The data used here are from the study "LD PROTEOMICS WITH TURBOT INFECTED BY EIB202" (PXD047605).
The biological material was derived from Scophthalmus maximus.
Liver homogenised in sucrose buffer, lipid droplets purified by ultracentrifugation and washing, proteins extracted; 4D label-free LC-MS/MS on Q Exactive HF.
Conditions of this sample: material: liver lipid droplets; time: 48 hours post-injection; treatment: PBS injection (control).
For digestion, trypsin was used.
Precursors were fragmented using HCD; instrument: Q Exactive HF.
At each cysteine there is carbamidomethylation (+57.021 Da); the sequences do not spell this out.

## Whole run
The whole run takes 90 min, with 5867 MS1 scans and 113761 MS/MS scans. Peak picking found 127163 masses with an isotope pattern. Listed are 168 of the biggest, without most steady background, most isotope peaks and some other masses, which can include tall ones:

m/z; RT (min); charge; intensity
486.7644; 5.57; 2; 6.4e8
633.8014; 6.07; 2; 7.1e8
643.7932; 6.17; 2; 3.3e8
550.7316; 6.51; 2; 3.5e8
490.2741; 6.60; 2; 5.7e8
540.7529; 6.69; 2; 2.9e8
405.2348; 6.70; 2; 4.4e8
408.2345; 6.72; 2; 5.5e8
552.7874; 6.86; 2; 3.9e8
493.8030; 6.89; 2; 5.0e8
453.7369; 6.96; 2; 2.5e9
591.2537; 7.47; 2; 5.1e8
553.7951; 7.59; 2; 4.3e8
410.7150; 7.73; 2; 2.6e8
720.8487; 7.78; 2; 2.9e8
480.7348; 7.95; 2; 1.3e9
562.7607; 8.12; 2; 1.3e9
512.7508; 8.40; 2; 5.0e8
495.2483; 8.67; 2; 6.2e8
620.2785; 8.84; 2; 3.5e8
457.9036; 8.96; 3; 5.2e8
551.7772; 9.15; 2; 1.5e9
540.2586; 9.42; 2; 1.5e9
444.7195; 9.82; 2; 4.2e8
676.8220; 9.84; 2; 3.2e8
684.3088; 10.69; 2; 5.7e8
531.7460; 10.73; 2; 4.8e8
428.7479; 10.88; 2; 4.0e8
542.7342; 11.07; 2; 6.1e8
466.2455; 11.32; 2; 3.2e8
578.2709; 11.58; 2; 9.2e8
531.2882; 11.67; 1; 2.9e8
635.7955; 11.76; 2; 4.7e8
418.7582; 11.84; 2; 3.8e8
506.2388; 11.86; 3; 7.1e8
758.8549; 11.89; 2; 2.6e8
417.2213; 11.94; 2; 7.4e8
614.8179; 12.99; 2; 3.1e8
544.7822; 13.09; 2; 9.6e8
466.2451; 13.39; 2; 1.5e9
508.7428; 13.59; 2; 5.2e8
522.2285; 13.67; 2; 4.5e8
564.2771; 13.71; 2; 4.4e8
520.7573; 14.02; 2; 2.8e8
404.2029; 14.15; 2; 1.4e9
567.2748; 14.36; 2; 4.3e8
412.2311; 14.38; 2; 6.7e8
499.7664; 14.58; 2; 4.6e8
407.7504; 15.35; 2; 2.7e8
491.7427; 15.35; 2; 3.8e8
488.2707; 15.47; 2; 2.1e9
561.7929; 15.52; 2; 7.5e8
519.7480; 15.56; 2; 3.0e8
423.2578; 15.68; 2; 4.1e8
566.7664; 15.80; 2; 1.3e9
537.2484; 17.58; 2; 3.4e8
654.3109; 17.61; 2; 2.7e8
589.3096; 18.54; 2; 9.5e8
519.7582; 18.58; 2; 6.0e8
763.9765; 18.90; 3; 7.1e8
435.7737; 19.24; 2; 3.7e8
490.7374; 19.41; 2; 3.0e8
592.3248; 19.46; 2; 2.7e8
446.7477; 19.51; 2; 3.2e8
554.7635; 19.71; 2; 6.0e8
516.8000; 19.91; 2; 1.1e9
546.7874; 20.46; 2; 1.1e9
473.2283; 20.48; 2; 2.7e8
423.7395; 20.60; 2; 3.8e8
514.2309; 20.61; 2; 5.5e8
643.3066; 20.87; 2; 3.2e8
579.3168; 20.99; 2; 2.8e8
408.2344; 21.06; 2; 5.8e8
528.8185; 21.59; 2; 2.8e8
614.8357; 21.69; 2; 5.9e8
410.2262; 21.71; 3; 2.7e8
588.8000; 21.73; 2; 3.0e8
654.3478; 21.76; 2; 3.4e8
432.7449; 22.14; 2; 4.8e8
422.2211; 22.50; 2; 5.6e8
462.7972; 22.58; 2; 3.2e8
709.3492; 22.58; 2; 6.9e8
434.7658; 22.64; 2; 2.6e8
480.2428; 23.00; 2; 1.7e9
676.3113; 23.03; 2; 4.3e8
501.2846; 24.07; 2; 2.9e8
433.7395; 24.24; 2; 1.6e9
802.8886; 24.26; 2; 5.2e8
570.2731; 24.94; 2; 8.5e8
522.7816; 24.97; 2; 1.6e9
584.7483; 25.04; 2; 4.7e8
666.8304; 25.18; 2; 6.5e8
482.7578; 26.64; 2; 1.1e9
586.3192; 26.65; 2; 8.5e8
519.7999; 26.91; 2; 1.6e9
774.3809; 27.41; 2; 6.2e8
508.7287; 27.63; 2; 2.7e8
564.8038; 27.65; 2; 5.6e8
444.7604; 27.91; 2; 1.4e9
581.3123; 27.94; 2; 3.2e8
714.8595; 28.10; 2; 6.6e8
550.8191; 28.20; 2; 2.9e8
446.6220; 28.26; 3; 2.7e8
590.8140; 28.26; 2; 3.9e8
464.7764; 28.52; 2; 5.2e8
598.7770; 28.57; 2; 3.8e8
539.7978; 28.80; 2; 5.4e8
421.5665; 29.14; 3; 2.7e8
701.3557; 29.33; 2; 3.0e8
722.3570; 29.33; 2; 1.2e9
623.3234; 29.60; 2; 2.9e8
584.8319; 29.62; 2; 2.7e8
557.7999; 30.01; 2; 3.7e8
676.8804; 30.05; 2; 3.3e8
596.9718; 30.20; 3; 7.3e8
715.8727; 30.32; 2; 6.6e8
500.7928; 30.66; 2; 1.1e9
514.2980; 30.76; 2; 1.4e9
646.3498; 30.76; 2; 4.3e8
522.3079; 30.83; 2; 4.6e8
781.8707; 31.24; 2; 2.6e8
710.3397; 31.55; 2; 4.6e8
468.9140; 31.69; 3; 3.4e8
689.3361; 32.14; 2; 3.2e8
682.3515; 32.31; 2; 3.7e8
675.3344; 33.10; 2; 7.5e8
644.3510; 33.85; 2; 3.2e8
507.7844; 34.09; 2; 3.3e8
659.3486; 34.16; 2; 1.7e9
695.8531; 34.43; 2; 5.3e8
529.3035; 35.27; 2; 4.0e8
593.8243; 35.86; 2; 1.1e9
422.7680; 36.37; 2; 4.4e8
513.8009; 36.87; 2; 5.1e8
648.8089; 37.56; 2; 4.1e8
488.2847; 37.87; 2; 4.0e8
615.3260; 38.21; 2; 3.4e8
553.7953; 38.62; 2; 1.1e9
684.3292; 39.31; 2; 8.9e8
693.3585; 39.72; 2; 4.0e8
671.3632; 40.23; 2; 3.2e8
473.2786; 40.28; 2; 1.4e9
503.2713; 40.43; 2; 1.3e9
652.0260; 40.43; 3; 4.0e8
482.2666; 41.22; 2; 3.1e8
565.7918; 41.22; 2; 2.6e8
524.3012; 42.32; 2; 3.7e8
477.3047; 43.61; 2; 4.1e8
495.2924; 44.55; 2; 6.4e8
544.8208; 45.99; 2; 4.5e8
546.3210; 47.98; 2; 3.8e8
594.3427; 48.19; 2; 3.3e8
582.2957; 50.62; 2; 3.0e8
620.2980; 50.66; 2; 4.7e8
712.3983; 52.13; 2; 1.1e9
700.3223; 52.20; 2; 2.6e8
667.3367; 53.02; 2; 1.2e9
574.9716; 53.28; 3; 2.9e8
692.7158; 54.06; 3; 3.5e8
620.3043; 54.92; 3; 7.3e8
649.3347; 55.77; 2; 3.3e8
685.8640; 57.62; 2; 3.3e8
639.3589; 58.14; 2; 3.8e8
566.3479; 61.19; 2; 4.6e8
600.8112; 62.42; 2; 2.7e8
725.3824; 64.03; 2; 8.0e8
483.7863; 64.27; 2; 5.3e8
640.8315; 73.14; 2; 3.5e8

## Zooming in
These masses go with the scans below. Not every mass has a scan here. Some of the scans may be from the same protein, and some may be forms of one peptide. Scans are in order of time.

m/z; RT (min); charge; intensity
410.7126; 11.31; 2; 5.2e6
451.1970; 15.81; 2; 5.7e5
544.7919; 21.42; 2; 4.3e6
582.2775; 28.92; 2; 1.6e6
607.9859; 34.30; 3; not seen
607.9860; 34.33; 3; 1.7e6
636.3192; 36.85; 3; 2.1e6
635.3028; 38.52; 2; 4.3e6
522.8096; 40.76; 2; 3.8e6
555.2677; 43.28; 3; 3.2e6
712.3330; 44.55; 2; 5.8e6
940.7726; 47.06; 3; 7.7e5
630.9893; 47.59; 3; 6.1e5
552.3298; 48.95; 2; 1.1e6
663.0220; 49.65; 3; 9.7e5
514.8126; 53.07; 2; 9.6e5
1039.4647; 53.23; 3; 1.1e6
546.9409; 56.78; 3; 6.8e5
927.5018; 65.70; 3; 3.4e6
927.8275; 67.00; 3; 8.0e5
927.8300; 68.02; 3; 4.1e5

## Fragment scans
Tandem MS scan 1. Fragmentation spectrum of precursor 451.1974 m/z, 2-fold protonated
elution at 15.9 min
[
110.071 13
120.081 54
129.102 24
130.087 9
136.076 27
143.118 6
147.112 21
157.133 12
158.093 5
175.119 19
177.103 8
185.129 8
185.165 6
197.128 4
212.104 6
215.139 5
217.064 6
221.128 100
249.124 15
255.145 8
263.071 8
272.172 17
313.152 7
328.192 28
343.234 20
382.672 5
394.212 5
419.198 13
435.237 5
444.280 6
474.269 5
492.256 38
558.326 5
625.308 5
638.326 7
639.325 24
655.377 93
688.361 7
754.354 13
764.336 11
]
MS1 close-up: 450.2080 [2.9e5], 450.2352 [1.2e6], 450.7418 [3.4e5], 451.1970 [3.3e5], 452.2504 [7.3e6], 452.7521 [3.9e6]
What it could be:
- M[+15.9949]DFGYPR (prob. 99%)
From: interstitial collagenase (F2P81_009191, A0A6A4SYJ8)
What each peak is: F immonium (120.08), Y immonium (136.08), y1-NH3 (158.09), y1 (175.12), y2-NH3 (255.15), b2 (263.07), y2 (272.17), parent-CH4SO²⁺ (419.20), y3 (435.24), y4 (492.26), y5 (639.33), y6 (754.35)

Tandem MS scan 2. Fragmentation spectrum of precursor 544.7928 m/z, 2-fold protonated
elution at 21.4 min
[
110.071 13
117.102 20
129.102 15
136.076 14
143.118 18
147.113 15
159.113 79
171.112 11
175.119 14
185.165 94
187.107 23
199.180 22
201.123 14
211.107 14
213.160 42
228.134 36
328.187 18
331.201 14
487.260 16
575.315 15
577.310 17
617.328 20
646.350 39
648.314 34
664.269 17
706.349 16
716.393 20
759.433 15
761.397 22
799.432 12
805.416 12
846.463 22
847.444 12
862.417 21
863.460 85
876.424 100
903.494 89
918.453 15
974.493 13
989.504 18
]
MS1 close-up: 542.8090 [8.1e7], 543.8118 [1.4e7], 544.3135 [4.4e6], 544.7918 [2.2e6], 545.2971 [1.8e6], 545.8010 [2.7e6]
What it could be:
- VLDICQNVK (prob. 99%)
From: Alkylglycerone-phosphate synthase (SMAX5B_018330, A0A2U9C974)
What each peak is: y1-H2O (129.10), y1 (147.11), a2 (185.17), b2 (213.16), b3 (328.19), y5 (648.31), y6 (761.40), y7 (876.42), y8 (989.50)

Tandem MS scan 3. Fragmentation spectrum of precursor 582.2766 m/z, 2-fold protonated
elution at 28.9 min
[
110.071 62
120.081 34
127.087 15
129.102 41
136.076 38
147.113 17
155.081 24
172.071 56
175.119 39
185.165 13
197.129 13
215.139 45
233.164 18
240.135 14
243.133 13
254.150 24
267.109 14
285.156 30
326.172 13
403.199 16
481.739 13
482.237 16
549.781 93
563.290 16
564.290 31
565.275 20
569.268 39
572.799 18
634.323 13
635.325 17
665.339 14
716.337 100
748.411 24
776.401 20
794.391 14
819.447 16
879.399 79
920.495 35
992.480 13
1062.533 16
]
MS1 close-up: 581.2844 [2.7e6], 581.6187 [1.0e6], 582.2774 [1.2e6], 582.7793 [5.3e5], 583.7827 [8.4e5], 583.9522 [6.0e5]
What it could be:
- GNLYFSYGSR (prob. 99%)
From: interstitial collagenase (F2P81_009191, A0A6A4SYJ8)
What each peak is: F immonium (120.08), Y immonium (136.08), b2 (172.07), y1 (175.12), b3 (285.16), y4 (482.24), y5 (569.27), y6 (716.34), y7 (879.40), y8 (992.48)

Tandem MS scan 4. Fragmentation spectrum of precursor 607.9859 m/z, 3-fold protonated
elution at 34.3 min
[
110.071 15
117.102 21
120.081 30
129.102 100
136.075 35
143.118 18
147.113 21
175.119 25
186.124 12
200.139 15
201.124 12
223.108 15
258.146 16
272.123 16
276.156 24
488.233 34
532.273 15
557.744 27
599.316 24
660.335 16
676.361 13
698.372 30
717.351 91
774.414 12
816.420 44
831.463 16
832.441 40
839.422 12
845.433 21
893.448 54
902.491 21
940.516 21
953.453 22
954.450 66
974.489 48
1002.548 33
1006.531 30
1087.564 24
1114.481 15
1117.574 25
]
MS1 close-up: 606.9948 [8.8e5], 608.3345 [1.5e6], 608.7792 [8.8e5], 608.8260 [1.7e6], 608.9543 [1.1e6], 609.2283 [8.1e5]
What it could be:
- NLTAHVEAGIVGQDLER (prob. 90%)
From: Alkylglycerone-phosphate synthase (SMAX5B_018330, A0A2U9C974)
What each peak is: H immonium (110.07), y1 (175.12), a2 (200.14), y4 (532.27), y5 (660.34), y6 (717.35), y7 (816.42), b9 (893.45), b10 (1006.53)
Likely interfering peptide: VDGLTDELINK, 2+, precursor 608.83. Ions: y1 (147.11), b3 (272.12), y7 (832.44), y9 (1002.55), y10 (1117.57)

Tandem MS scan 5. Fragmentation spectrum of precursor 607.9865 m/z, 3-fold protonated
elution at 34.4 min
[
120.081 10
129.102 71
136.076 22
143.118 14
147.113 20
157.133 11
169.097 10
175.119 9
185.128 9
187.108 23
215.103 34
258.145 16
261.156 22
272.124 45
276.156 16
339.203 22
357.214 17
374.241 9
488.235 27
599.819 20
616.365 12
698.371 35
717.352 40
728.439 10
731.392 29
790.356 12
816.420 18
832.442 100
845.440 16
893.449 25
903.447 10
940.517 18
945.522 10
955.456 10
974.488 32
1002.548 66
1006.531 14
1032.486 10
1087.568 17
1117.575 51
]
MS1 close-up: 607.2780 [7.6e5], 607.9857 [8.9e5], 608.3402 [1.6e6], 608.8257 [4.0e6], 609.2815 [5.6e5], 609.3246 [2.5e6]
Same precursor as scan 4 and at about the same time. Recurring here: scan 4's b9, b10, y1, y6 and y7.
What it could be:
- NLTAHVEAGIVGQDLER (prob. 90%)
From: Alkylglycerone-phosphate synthase (SMAX5B_018330, A0A2U9C974)
What each peak is: y1 (175.12), y6 (717.35), y7 (816.42), b9 (893.45), b10 (1006.53)
Likely interfering peptide: VDGLTDELINK, 2+, precursor 608.83. Ions: y1 (147.11), b2 (215.10), y2 (261.16), b3 (272.12), y3 (374.24), y5 (616.37), y6 (731.39), y7 (832.44), y8 (945.52), y9 (1002.55), y10 (1117.58)

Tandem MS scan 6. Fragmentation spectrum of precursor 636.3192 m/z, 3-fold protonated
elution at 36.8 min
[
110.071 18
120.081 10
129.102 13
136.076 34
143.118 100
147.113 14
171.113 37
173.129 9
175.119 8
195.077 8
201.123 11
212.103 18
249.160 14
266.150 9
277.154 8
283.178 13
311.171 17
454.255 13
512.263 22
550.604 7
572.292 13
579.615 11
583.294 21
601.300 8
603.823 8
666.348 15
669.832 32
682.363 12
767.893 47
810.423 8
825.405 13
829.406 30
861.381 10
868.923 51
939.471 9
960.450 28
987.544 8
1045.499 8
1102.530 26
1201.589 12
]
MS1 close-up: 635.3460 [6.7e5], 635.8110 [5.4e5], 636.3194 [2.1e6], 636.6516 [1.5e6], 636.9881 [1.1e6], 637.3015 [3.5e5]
What it could be:
- GLSDPVHVYEQVEHAAR (prob. 99%)
From: Alkylglycerone-phosphate synthase (SMAX5B_018330, A0A2U9C974)
What each peak is: H immonium (110.07), Y immonium (136.08), a2 (143.12), b2 (171.11), int LS-CO (173.13), y1 (175.12), int LS (201.12), y4 (454.26), y14³⁺ (550.60), y15³⁺ (579.62), y5 (583.29), y10²⁺ (601.30), y11²⁺ (669.83), y6 (682.36), y13²⁺ (767.89), y7 (810.42), y14²⁺ (825.41), y15²⁺ (868.92), y8 (939.47), y9 (1102.53), y10 (1201.59)

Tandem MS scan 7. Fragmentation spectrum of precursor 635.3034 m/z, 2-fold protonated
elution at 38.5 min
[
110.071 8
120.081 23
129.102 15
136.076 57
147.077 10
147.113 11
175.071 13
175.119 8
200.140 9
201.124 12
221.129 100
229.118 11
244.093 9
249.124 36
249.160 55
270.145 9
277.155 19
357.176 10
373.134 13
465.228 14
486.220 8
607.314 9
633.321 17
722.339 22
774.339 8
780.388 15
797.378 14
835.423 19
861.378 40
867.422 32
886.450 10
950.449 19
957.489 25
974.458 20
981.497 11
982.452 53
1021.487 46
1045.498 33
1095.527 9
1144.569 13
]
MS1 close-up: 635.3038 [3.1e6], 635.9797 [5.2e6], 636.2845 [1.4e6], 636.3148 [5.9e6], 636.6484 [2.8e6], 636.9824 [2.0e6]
What it could be:
- SSLDSFEDTLR (prob. 99%)
From: interstitial collagenase (F2P81_009191, A0A6A4SYJ8)
What each peak is: F immonium (120.08), a2 (147.08), b2 (175.07), y1 (175.12), b3-H2O (270.15), y5 (633.32), y6 (780.39), y7 (867.42), y8 (982.45), y9 (1095.53)
Likely interfering peptide: LYLDQEVALSEDM[+15.9949]VHK, 3+, precursor 635.98. Ions: y1 (147.11), b2 (277.16), y7 (861.38), y8 (974.46), y9 (1045.50), y10 (1144.57)

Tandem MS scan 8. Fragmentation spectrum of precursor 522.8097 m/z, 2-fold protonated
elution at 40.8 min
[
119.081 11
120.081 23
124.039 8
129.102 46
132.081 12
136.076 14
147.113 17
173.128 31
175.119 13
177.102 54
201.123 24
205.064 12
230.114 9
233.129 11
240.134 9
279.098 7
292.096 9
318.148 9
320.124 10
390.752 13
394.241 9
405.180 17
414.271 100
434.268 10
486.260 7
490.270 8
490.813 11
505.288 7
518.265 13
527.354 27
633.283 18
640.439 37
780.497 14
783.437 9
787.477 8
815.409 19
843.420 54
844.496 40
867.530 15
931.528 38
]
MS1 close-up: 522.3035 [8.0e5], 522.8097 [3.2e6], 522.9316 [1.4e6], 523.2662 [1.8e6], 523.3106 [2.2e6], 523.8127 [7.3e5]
What it could be:
- LSGM[+15.9949]IIPGLK (prob. 99%)
From: Alkylglycerone-phosphate synthase (SMAX5B_018330, A0A2U9C974)
What each peak is: y1-H2O (129.10), y1 (147.11), a2 (173.13), b2 (201.12), int GM[+15.9949] (205.06), b3-H2O (240.13), int SGM[+15.9949] (292.10), int GM[+15.9949]I (318.15), y7²⁺ (394.24), b4 (405.18), y4 (414.27), a5 (490.27), parent-CH4SO²⁺ (490.81), b5 (518.27), y5 (527.35), y6 (640.44), y8-CH4SO (780.50), y7 (787.48), y8 (844.50), y9-CH4SO (867.53), y9 (931.53)

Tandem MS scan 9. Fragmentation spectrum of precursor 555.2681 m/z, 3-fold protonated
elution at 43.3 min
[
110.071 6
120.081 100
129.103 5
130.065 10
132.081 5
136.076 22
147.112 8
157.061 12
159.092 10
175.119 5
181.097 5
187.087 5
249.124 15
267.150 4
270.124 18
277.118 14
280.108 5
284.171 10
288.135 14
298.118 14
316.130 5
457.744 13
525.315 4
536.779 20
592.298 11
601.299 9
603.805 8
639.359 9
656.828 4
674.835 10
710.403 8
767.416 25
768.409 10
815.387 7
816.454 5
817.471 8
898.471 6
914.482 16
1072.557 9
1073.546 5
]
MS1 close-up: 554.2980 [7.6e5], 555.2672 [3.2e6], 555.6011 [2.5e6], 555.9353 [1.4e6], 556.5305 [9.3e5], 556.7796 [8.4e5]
What it could be:
- EWFEGTFGANLQHK (prob. 99%)
From: Alkylglycerone-phosphate synthase (SMAX5B_018330, A0A2U9C974)
What each peak is: H immonium (110.07), F immonium (120.08), y1-H2O (129.10), y1 (147.11), W immonium (159.09), int TF (249.12), int FE (277.12), y2 (284.17), a2 (288.14), b2-H2O (298.12), b2 (316.13), y8²⁺ (457.74), y4 (525.32), y10²⁺ (536.78), y11-H2O²⁺ (592.30), y11²⁺ (601.30), y5 (639.36), y12²⁺ (674.84), y7 (767.42), y8 (914.48), y10 (1072.56)

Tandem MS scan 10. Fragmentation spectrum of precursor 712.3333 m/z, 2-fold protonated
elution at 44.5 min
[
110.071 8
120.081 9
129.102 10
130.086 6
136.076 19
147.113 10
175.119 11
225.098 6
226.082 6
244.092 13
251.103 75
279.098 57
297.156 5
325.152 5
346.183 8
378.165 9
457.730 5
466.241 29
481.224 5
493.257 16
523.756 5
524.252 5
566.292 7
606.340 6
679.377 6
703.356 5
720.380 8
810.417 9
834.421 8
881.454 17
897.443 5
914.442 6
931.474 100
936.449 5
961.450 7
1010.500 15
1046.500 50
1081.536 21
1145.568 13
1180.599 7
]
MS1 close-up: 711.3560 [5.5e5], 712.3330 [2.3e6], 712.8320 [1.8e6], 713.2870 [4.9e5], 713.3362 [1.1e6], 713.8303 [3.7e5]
What it could be:
- DYVDPNNIFGNR (prob. 99%)
From: Alkylglycerone-phosphate synthase (SMAX5B_018330, A0A2U9C974)
What each peak is: F immonium (120.08), Y immonium (136.08), y1 (175.12), a2 (251.10), b2 (279.10), y3 (346.18), b3 (378.17), y8-NH3²⁺ (457.73), y8²⁺ (466.24), y4 (493.26), y9²⁺ (523.76), y5 (606.34), y6-NH3 (703.36), y6 (720.38), y7 (834.42), y8-NH3 (914.44), y8 (931.47), y9 (1046.50), y10 (1145.57)
Likely interfering peptide: ENVAEAMIYVER, 2+, precursor 712.35. Ions: b2 (244.09), y4 (566.29), y5 (679.38), y6 (810.42), y7 (881.45), y8 (1010.50), y9 (1081.54), y10 (1180.60)

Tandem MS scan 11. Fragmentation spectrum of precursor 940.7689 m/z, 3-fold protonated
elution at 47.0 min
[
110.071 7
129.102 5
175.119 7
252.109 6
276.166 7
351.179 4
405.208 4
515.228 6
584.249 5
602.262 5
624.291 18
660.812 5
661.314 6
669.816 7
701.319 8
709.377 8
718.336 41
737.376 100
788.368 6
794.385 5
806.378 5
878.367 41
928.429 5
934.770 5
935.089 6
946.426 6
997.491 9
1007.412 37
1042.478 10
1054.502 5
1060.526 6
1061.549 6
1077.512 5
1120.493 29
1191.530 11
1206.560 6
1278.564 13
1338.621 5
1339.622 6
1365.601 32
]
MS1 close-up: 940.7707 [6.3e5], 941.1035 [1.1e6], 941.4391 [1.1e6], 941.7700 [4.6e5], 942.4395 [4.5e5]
What it could be:
- HNVCLIPYGGGTSVSSALECPSEETR (prob. 99%)
From: Alkylglycerone-phosphate synthase (SMAX5B_018330, A0A2U9C974)
What each peak is: H immonium (110.07), y1 (175.12), b2 (252.11), y2 (276.17), b3 (351.18), y3 (405.21), b5 (624.29), b13-H2O²⁺ (669.82), a6 (709.38), y6 (718.34), b6 (737.38), b16-H2O²⁺ (806.38), y7 (878.37), parent-H2O³⁺ (934.77), parent-NH3³⁺ (935.09), b8 (997.49), y8 (1007.41), y9 (1120.49), y10 (1191.53), y11 (1278.56), b13-H2O (1338.62), b13-H2O 13C (1339.62), y12 (1365.60)

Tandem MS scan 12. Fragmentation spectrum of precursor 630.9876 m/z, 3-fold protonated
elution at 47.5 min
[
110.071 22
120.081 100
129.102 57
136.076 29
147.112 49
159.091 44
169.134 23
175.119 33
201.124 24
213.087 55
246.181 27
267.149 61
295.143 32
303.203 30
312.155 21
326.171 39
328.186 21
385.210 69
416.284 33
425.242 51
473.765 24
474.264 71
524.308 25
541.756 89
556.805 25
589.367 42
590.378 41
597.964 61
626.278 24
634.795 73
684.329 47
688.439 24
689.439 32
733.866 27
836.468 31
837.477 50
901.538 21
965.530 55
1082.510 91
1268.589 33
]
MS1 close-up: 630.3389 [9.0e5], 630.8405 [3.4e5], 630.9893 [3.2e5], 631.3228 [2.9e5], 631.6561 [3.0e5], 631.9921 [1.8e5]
What it could be:
- VPDLVVWPNCHNDVVK (prob. 90%)
From: Alkylglycerone-phosphate synthase (SMAX5B_018330, A0A2U9C974)
What each peak is: H immonium (110.07), y1-H2O (129.10), y1 (147.11), W immonium (159.09), a2 (169.13), y2 (246.18), b3 (312.16), int PDL (326.17), int DLV (328.19), b4 (425.24), b5 (524.31), y9²⁺ (541.76), y15³⁺ (597.96), y10-NH3²⁺ (626.28), y10²⁺ (634.80), y11²⁺ (684.33), y12²⁺ (733.87), y9 (1082.51), y10 (1268.59)

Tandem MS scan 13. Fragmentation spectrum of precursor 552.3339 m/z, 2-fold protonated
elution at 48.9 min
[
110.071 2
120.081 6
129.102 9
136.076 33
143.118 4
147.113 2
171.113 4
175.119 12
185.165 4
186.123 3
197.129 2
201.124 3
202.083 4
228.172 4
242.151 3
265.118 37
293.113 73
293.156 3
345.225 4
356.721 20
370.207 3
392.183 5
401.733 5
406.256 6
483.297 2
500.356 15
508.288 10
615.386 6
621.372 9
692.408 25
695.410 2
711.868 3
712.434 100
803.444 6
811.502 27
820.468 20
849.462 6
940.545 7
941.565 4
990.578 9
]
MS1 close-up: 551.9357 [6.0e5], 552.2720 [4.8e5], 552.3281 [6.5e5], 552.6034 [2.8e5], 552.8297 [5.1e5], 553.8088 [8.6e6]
What it could be:
- LGIQAIYGIR (prob. 99%)
From: interstitial collagenase (F2P81_009191, A0A6A4SYJ8)
What each peak is: Y immonium (136.08), a2 (143.12), b2 (171.11), y1 (175.12), y3 (345.23), int GIQA (370.21), b5 (483.30), y4 (508.29), y5 (621.37), y6 (692.41), y7-NH3 (803.44), y7 (820.47), y9 (990.58)
Likely interfering peptide: YEVPDVLIR, 2+, precursor 552.31. Ions: b2 (293.11), b3 (392.18), y4 (500.36), y5 (615.39), y6 (712.43), y7 (811.50), y8 (940.55)

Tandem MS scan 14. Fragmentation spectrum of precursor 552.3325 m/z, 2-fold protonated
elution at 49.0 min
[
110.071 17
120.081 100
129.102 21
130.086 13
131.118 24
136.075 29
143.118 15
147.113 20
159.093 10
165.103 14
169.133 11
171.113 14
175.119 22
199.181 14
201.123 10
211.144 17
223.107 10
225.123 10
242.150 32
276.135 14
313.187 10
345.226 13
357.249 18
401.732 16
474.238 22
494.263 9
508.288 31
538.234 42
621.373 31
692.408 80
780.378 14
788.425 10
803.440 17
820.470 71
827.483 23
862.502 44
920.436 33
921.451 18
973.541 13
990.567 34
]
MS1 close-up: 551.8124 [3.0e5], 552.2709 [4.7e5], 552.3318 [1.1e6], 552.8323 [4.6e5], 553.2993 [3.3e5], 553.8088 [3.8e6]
Same precursor as scan 13 and at about the same time. The peaks in common include scan 13's b2, y1, y3, y4, y5, y6, y7 and y9.
What it could be:
- LGIQAIYGIR (prob. 99%)
From: interstitial collagenase (F2P81_009191, A0A6A4SYJ8)
What each peak is: Y immonium (136.08), a2 (143.12), b2 (171.11), y1 (175.12), int IQA (313.19), y3 (345.23), y4 (508.29), y5 (621.37), y6 (692.41), y7-NH3 (803.44), y7 (820.47), y9-NH3 (973.54), y9 (990.57)

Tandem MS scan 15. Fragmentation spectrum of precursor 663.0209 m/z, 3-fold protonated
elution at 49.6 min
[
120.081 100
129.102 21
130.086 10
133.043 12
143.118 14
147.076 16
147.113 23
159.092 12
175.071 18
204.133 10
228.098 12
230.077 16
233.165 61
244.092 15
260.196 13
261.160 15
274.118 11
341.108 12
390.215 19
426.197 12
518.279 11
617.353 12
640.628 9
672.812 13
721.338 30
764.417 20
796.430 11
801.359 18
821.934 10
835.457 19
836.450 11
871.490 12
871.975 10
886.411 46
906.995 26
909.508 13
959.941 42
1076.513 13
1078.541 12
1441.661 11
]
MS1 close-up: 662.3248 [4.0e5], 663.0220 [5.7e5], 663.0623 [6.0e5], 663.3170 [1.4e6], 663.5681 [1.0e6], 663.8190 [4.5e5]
What it could be:
- SSAVRPPTLNEAFVEELK (prob. 99%)
From: Alkylglycerone-phosphate synthase (SMAX5B_018330, A0A2U9C974)
What each peak is: F immonium (120.08), y1-H2O (129.10), y1-NH3 (130.09), a2 (147.08), y1 (147.11), b2 (175.07), b3-H2O (228.10), int NE (244.09), y2 (260.20), y4 (518.28), y5 (617.35), y6 (764.42), b8 (796.43), y14²⁺ (821.93), y7 (835.46), y16²⁺ (907.00), b9 (909.51), y9 (1078.54)

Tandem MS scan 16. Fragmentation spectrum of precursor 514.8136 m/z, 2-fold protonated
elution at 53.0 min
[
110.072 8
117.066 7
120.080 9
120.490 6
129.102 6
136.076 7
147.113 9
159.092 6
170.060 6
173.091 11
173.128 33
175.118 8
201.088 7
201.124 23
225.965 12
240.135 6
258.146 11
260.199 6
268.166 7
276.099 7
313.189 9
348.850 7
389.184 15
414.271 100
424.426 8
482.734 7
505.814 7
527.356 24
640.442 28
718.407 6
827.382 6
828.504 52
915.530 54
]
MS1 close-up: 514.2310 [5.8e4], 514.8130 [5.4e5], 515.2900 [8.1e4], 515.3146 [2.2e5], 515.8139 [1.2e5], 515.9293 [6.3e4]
Compared with scan 8, this peptide measures about 15.99 Da lighter. Recurring here: that scan's b2, y1, y4, y5 and y6. Shifted by that mass: scan 8's b4 to 389.18, y8 to 828.50, y9 to 915.53.
What it could be:
- LSGMIIPGLK (prob. 99%)
From: Alkylglycerone-phosphate synthase (SMAX5B_018330, A0A2U9C974)
What each peak is: y1-H2O (129.10), y1 (147.11), a2 (173.13), b2 (201.12), b3-H2O (240.14), b3 (258.15), y2 (260.20), int IPG (268.17), b4 (389.18), y4 (414.27), parent-H2O²⁺ (505.81), y5 (527.36), y6 (640.44), y8 (828.50), y9 (915.53)

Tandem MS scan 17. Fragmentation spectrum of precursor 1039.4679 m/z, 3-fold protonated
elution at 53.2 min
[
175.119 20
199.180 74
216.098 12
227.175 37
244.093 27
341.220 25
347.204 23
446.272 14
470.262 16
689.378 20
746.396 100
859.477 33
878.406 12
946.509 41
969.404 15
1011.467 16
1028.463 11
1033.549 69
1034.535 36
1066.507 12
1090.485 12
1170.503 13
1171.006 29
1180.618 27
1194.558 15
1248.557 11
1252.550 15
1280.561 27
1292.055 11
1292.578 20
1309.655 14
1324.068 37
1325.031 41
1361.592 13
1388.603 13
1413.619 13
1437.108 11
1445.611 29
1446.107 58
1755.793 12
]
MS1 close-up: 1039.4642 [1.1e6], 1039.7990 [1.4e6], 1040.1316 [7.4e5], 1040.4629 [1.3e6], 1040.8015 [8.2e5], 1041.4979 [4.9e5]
What it could be:
- LLNESGYCTGHEPDSM[+15.9949]EFSSLGGWVATR (prob. 99%)
From: Alkylglycerone-phosphate synthase (SMAX5B_018330, A0A2U9C974)
What each peak is: y1 (175.12), a2 (199.18), int NE-CO (216.10), b2 (227.18), int NE (244.09), b3 (341.22), y3 (347.20), y4 (446.27), b4 (470.26), y6 (689.38), y7 (746.40), y8 (859.48), y16²⁺ (878.41), y9 (946.51), y18²⁺ (1011.47), y10 (1033.55), y20²⁺ (1090.49), y21²⁺ (1170.50), y21²⁺ 13C (1171.01), y11 (1180.62), y23-CH4SO²⁺ (1248.56), y23²⁺ (1280.56), y12 (1309.66), y24²⁺ (1324.07), b12 (1361.59), y25²⁺ (1388.60), y26-CH4SO²⁺ (1413.62), y26-NH3²⁺ (1437.11), y26²⁺ (1445.61), y26²⁺ 13C (1446.11), y16 (1755.79)

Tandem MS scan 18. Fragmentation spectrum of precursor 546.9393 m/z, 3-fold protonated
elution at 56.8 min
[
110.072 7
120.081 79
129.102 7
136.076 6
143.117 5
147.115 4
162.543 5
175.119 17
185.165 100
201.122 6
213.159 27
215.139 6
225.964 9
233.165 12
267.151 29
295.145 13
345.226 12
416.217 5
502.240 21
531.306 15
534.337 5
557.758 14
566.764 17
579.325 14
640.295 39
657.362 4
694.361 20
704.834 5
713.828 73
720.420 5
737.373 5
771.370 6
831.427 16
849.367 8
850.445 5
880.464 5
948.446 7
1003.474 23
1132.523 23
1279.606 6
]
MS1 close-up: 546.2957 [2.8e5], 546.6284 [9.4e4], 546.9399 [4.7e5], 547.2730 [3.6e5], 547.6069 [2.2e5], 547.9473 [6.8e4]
What it could be:
- VIFFEGDHYWGIR (prob. 99%)
From: interstitial collagenase (F2P81_009191, A0A6A4SYJ8)
What each peak is: H immonium (110.07), F immonium (120.08), Y immonium (136.08), y1 (175.12), a2 (185.17), b2 (213.16), int FF-CO (267.15), int FF (295.15), y3 (345.23), y6²⁺ (416.22), y8²⁺ (502.24), y4 (531.31), y9-H2O²⁺ (557.76), y9²⁺ (566.76), y10²⁺ (640.30), y5 (694.36), y11-H2O²⁺ (704.83), y11²⁺ (713.83), y6 (831.43), y8 (1003.47), y9 (1132.52), y10 (1279.61)

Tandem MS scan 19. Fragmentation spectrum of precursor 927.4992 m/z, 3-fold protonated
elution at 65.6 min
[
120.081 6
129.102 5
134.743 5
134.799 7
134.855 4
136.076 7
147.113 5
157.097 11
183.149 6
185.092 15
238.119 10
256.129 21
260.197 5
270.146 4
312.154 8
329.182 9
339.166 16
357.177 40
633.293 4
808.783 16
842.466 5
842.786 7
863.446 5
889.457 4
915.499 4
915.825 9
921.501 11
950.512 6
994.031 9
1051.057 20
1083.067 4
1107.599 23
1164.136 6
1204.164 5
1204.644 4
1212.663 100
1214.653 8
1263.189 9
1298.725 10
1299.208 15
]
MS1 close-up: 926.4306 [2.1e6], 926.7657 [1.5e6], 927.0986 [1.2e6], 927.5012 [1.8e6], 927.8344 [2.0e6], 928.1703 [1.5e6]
What it could be:
- SPATPILNSSAVRPPTLNEAFVEELK (prob. 90%)
From: Alkylglycerone-phosphate synthase (SMAX5B_018330, A0A2U9C974)
What each peak is: F immonium (120.08), y1-H2O (129.10), y1 (147.11), a2 (157.10), b2 (185.09), b3-H2O (238.12), b3 (256.13), y2 (260.20), int PAT (270.15), a4 (329.18), b4-H2O (339.17), b4 (357.18), parent-H2O³⁺ (921.50), y17²⁺ (950.51), y18²⁺ (994.03), y19²⁺ (1051.06), y20²⁺ (1107.60), y21²⁺ (1164.14), y22²⁺ (1212.66), y23²⁺ (1263.19)

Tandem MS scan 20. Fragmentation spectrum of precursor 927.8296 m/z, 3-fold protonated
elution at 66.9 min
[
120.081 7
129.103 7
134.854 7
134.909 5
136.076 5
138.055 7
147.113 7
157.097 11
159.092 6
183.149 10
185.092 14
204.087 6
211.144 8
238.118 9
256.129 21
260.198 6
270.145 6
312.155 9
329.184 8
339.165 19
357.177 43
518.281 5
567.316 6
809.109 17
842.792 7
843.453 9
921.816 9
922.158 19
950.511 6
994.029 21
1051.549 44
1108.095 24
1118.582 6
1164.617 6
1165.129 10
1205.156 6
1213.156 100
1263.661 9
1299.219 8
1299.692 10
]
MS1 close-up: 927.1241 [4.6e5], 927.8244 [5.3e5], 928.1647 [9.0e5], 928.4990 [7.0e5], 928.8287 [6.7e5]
Relative to scan 19, the neutral mass is about 0.99 Da heavier. Shared peaks include scan 19's b2, b3, b4, y1, y2, y17²⁺ and y18²⁺. Moved by the same mass, divided by the ion's charge: scan 19's y19²⁺ to 1051.55, y20²⁺ to 1108.10, y21²⁺ to 1164.62, y22²⁺ to 1213.16, y23²⁺ to 1263.66.
What it could be:
- SPATPILN[+0.9840]SSAVRPPTLNEAFVEELK (prob. 90%)
From: Alkylglycerone-phosphate synthase (SMAX5B_018330, A0A2U9C974)
What each peak is: F immonium (120.08), y1-H2O (129.10), y1 (147.11), a2 (157.10), int PI-CO (183.15), b2 (185.09), int PI (211.14), b3-H2O (238.12), b3 (256.13), y2 (260.20), int PAT (270.15), a4 (329.18), b4-H2O (339.17), b4 (357.18), y4 (518.28), b6 (567.32), y23³⁺ (842.79), b17-H2O²⁺ (843.45), parent-H2O³⁺ (921.82), parent-NH3³⁺ (922.16), y17²⁺ (950.51), y18²⁺ (994.03), y19²⁺ (1051.55), y20²⁺ (1108.10), y21²⁺ (1164.62), y22²⁺ (1213.16), y23²⁺ (1263.66), y24²⁺ (1299.22)

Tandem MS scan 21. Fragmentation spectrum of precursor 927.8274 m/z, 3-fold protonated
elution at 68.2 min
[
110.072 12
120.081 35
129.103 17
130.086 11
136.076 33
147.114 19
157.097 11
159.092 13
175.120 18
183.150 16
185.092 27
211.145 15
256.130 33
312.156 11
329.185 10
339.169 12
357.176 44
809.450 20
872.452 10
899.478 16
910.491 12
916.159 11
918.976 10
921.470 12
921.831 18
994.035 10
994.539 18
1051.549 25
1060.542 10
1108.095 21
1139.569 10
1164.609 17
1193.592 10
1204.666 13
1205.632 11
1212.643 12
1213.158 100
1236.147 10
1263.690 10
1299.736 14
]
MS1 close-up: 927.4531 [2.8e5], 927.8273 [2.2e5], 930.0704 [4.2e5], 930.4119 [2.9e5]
Same precursor as scan 20. Recurring here: scan 20's b3, b4, y1, y18²⁺, y19²⁺, y20²⁺, y21²⁺ and y22²⁺.
What it could be:
- SPATPILN[+0.9840]SSAVRPPTLNEAFVEELK (prob. 80%)
- SPATPILNSSAVRPPTLN[+0.9840]EAFVEELK (prob. 5%)
- anything else (prob. 15%)
Same sequence; the site is what is uncertain.
From: Alkylglycerone-phosphate synthase (SMAX5B_018330, A0A2U9C974)
What each peak is (best match): F immonium (120.08), y1-H2O (129.10), y1-NH3 (130.09), y1 (147.11), a2 (157.10), int PI-CO (183.15), b2 (185.09), int PI (211.15), b3 (256.13), a4 (329.19), b4-H2O (339.17), b4 (357.18), parent-H2O³⁺ (921.83), y18²⁺ (994.04), y18²⁺ 13C (994.54), y19²⁺ (1051.55), y9-H2O (1060.54), y20²⁺ (1108.10), y21²⁺ (1164.61), y22-NH3²⁺ (1204.67), y22²⁺ (1213.16), y23²⁺ (1263.69)

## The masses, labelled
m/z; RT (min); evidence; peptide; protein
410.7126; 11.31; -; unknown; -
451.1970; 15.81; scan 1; M[+15.9949]DFGYPR; interstitial collagenase (A0A6A4SYJ8)
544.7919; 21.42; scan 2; VLDICQNVK; Alkylglycerone-phosphate synthase (A0A2U9C974)
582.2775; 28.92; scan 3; GNLYFSYGSR; interstitial collagenase (A0A6A4SYJ8)
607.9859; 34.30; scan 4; NLTAHVEAGIVGQDLER; Alkylglycerone-phosphate synthase (A0A2U9C974)
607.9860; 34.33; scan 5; NLTAHVEAGIVGQDLER; Alkylglycerone-phosphate synthase (A0A2U9C974)
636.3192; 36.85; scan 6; GLSDPVHVYEQVEHAAR; Alkylglycerone-phosphate synthase (A0A2U9C974)
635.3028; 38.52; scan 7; SSLDSFEDTLR; interstitial collagenase (A0A6A4SYJ8)
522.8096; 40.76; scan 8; LSGM[+15.9949]IIPGLK; Alkylglycerone-phosphate synthase (A0A2U9C974)
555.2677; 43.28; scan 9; EWFEGTFGANLQHK; Alkylglycerone-phosphate synthase (A0A2U9C974)
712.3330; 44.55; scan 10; DYVDPNNIFGNR; Alkylglycerone-phosphate synthase (A0A2U9C974)
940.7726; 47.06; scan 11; HNVCLIPYGGGTSVSSALECPSEETR; Alkylglycerone-phosphate synthase (A0A2U9C974)
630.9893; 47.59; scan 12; VPDLVVWPNCHNDVVK; Alkylglycerone-phosphate synthase (A0A2U9C974)
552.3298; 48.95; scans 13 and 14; LGIQAIYGIR; interstitial collagenase (A0A6A4SYJ8)
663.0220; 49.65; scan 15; SSAVRPPTLNEAFVEELK; Alkylglycerone-phosphate synthase (A0A2U9C974)
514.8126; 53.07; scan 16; LSGMIIPGLK; Alkylglycerone-phosphate synthase (A0A2U9C974)
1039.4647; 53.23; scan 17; LLNESGYCTGHEPDSM[+15.9949]EFSSLGGWVATR; Alkylglycerone-phosphate synthase (A0A2U9C974)
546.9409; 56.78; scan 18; VIFFEGDHYWGIR; interstitial collagenase (A0A6A4SYJ8)
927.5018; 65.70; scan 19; SPATPILNSSAVRPPTLNEAFVEELK; Alkylglycerone-phosphate synthase (A0A2U9C974)
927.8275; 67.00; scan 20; SPATPILN[+0.9840]SSAVRPPTLNEAFVEELK; Alkylglycerone-phosphate synthase (A0A2U9C974)
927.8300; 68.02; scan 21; SPATPILN[+0.9840]SSAVRPPTLNEAFVEELK (site uncertain); Alkylglycerone-phosphate synthase (A0A2U9C974)

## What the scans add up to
- Scans 1, 3, 7, 13, 14 and 18: 5 peptides of interstitial collagenase (F2P81_009191, A0A6A4SYJ8). These scans cover residues 996-1006, 1197-1206, 1304-1316, 1370-1376 and 1397-1406 of its 1430 residues.
- Scans 2, 4, 5, 6, 8, 9, 10, 11, 12, 15, 16, 17, 19, 20 and 21: 11 peptides of Alkylglycerone-phosphate synthase (SMAX5B_018330, A0A2U9C974). These scans cover residues 214-263, 299-314, 322-347, 367-411, 631-639, 681-697 and 738-749 of its 752 residues.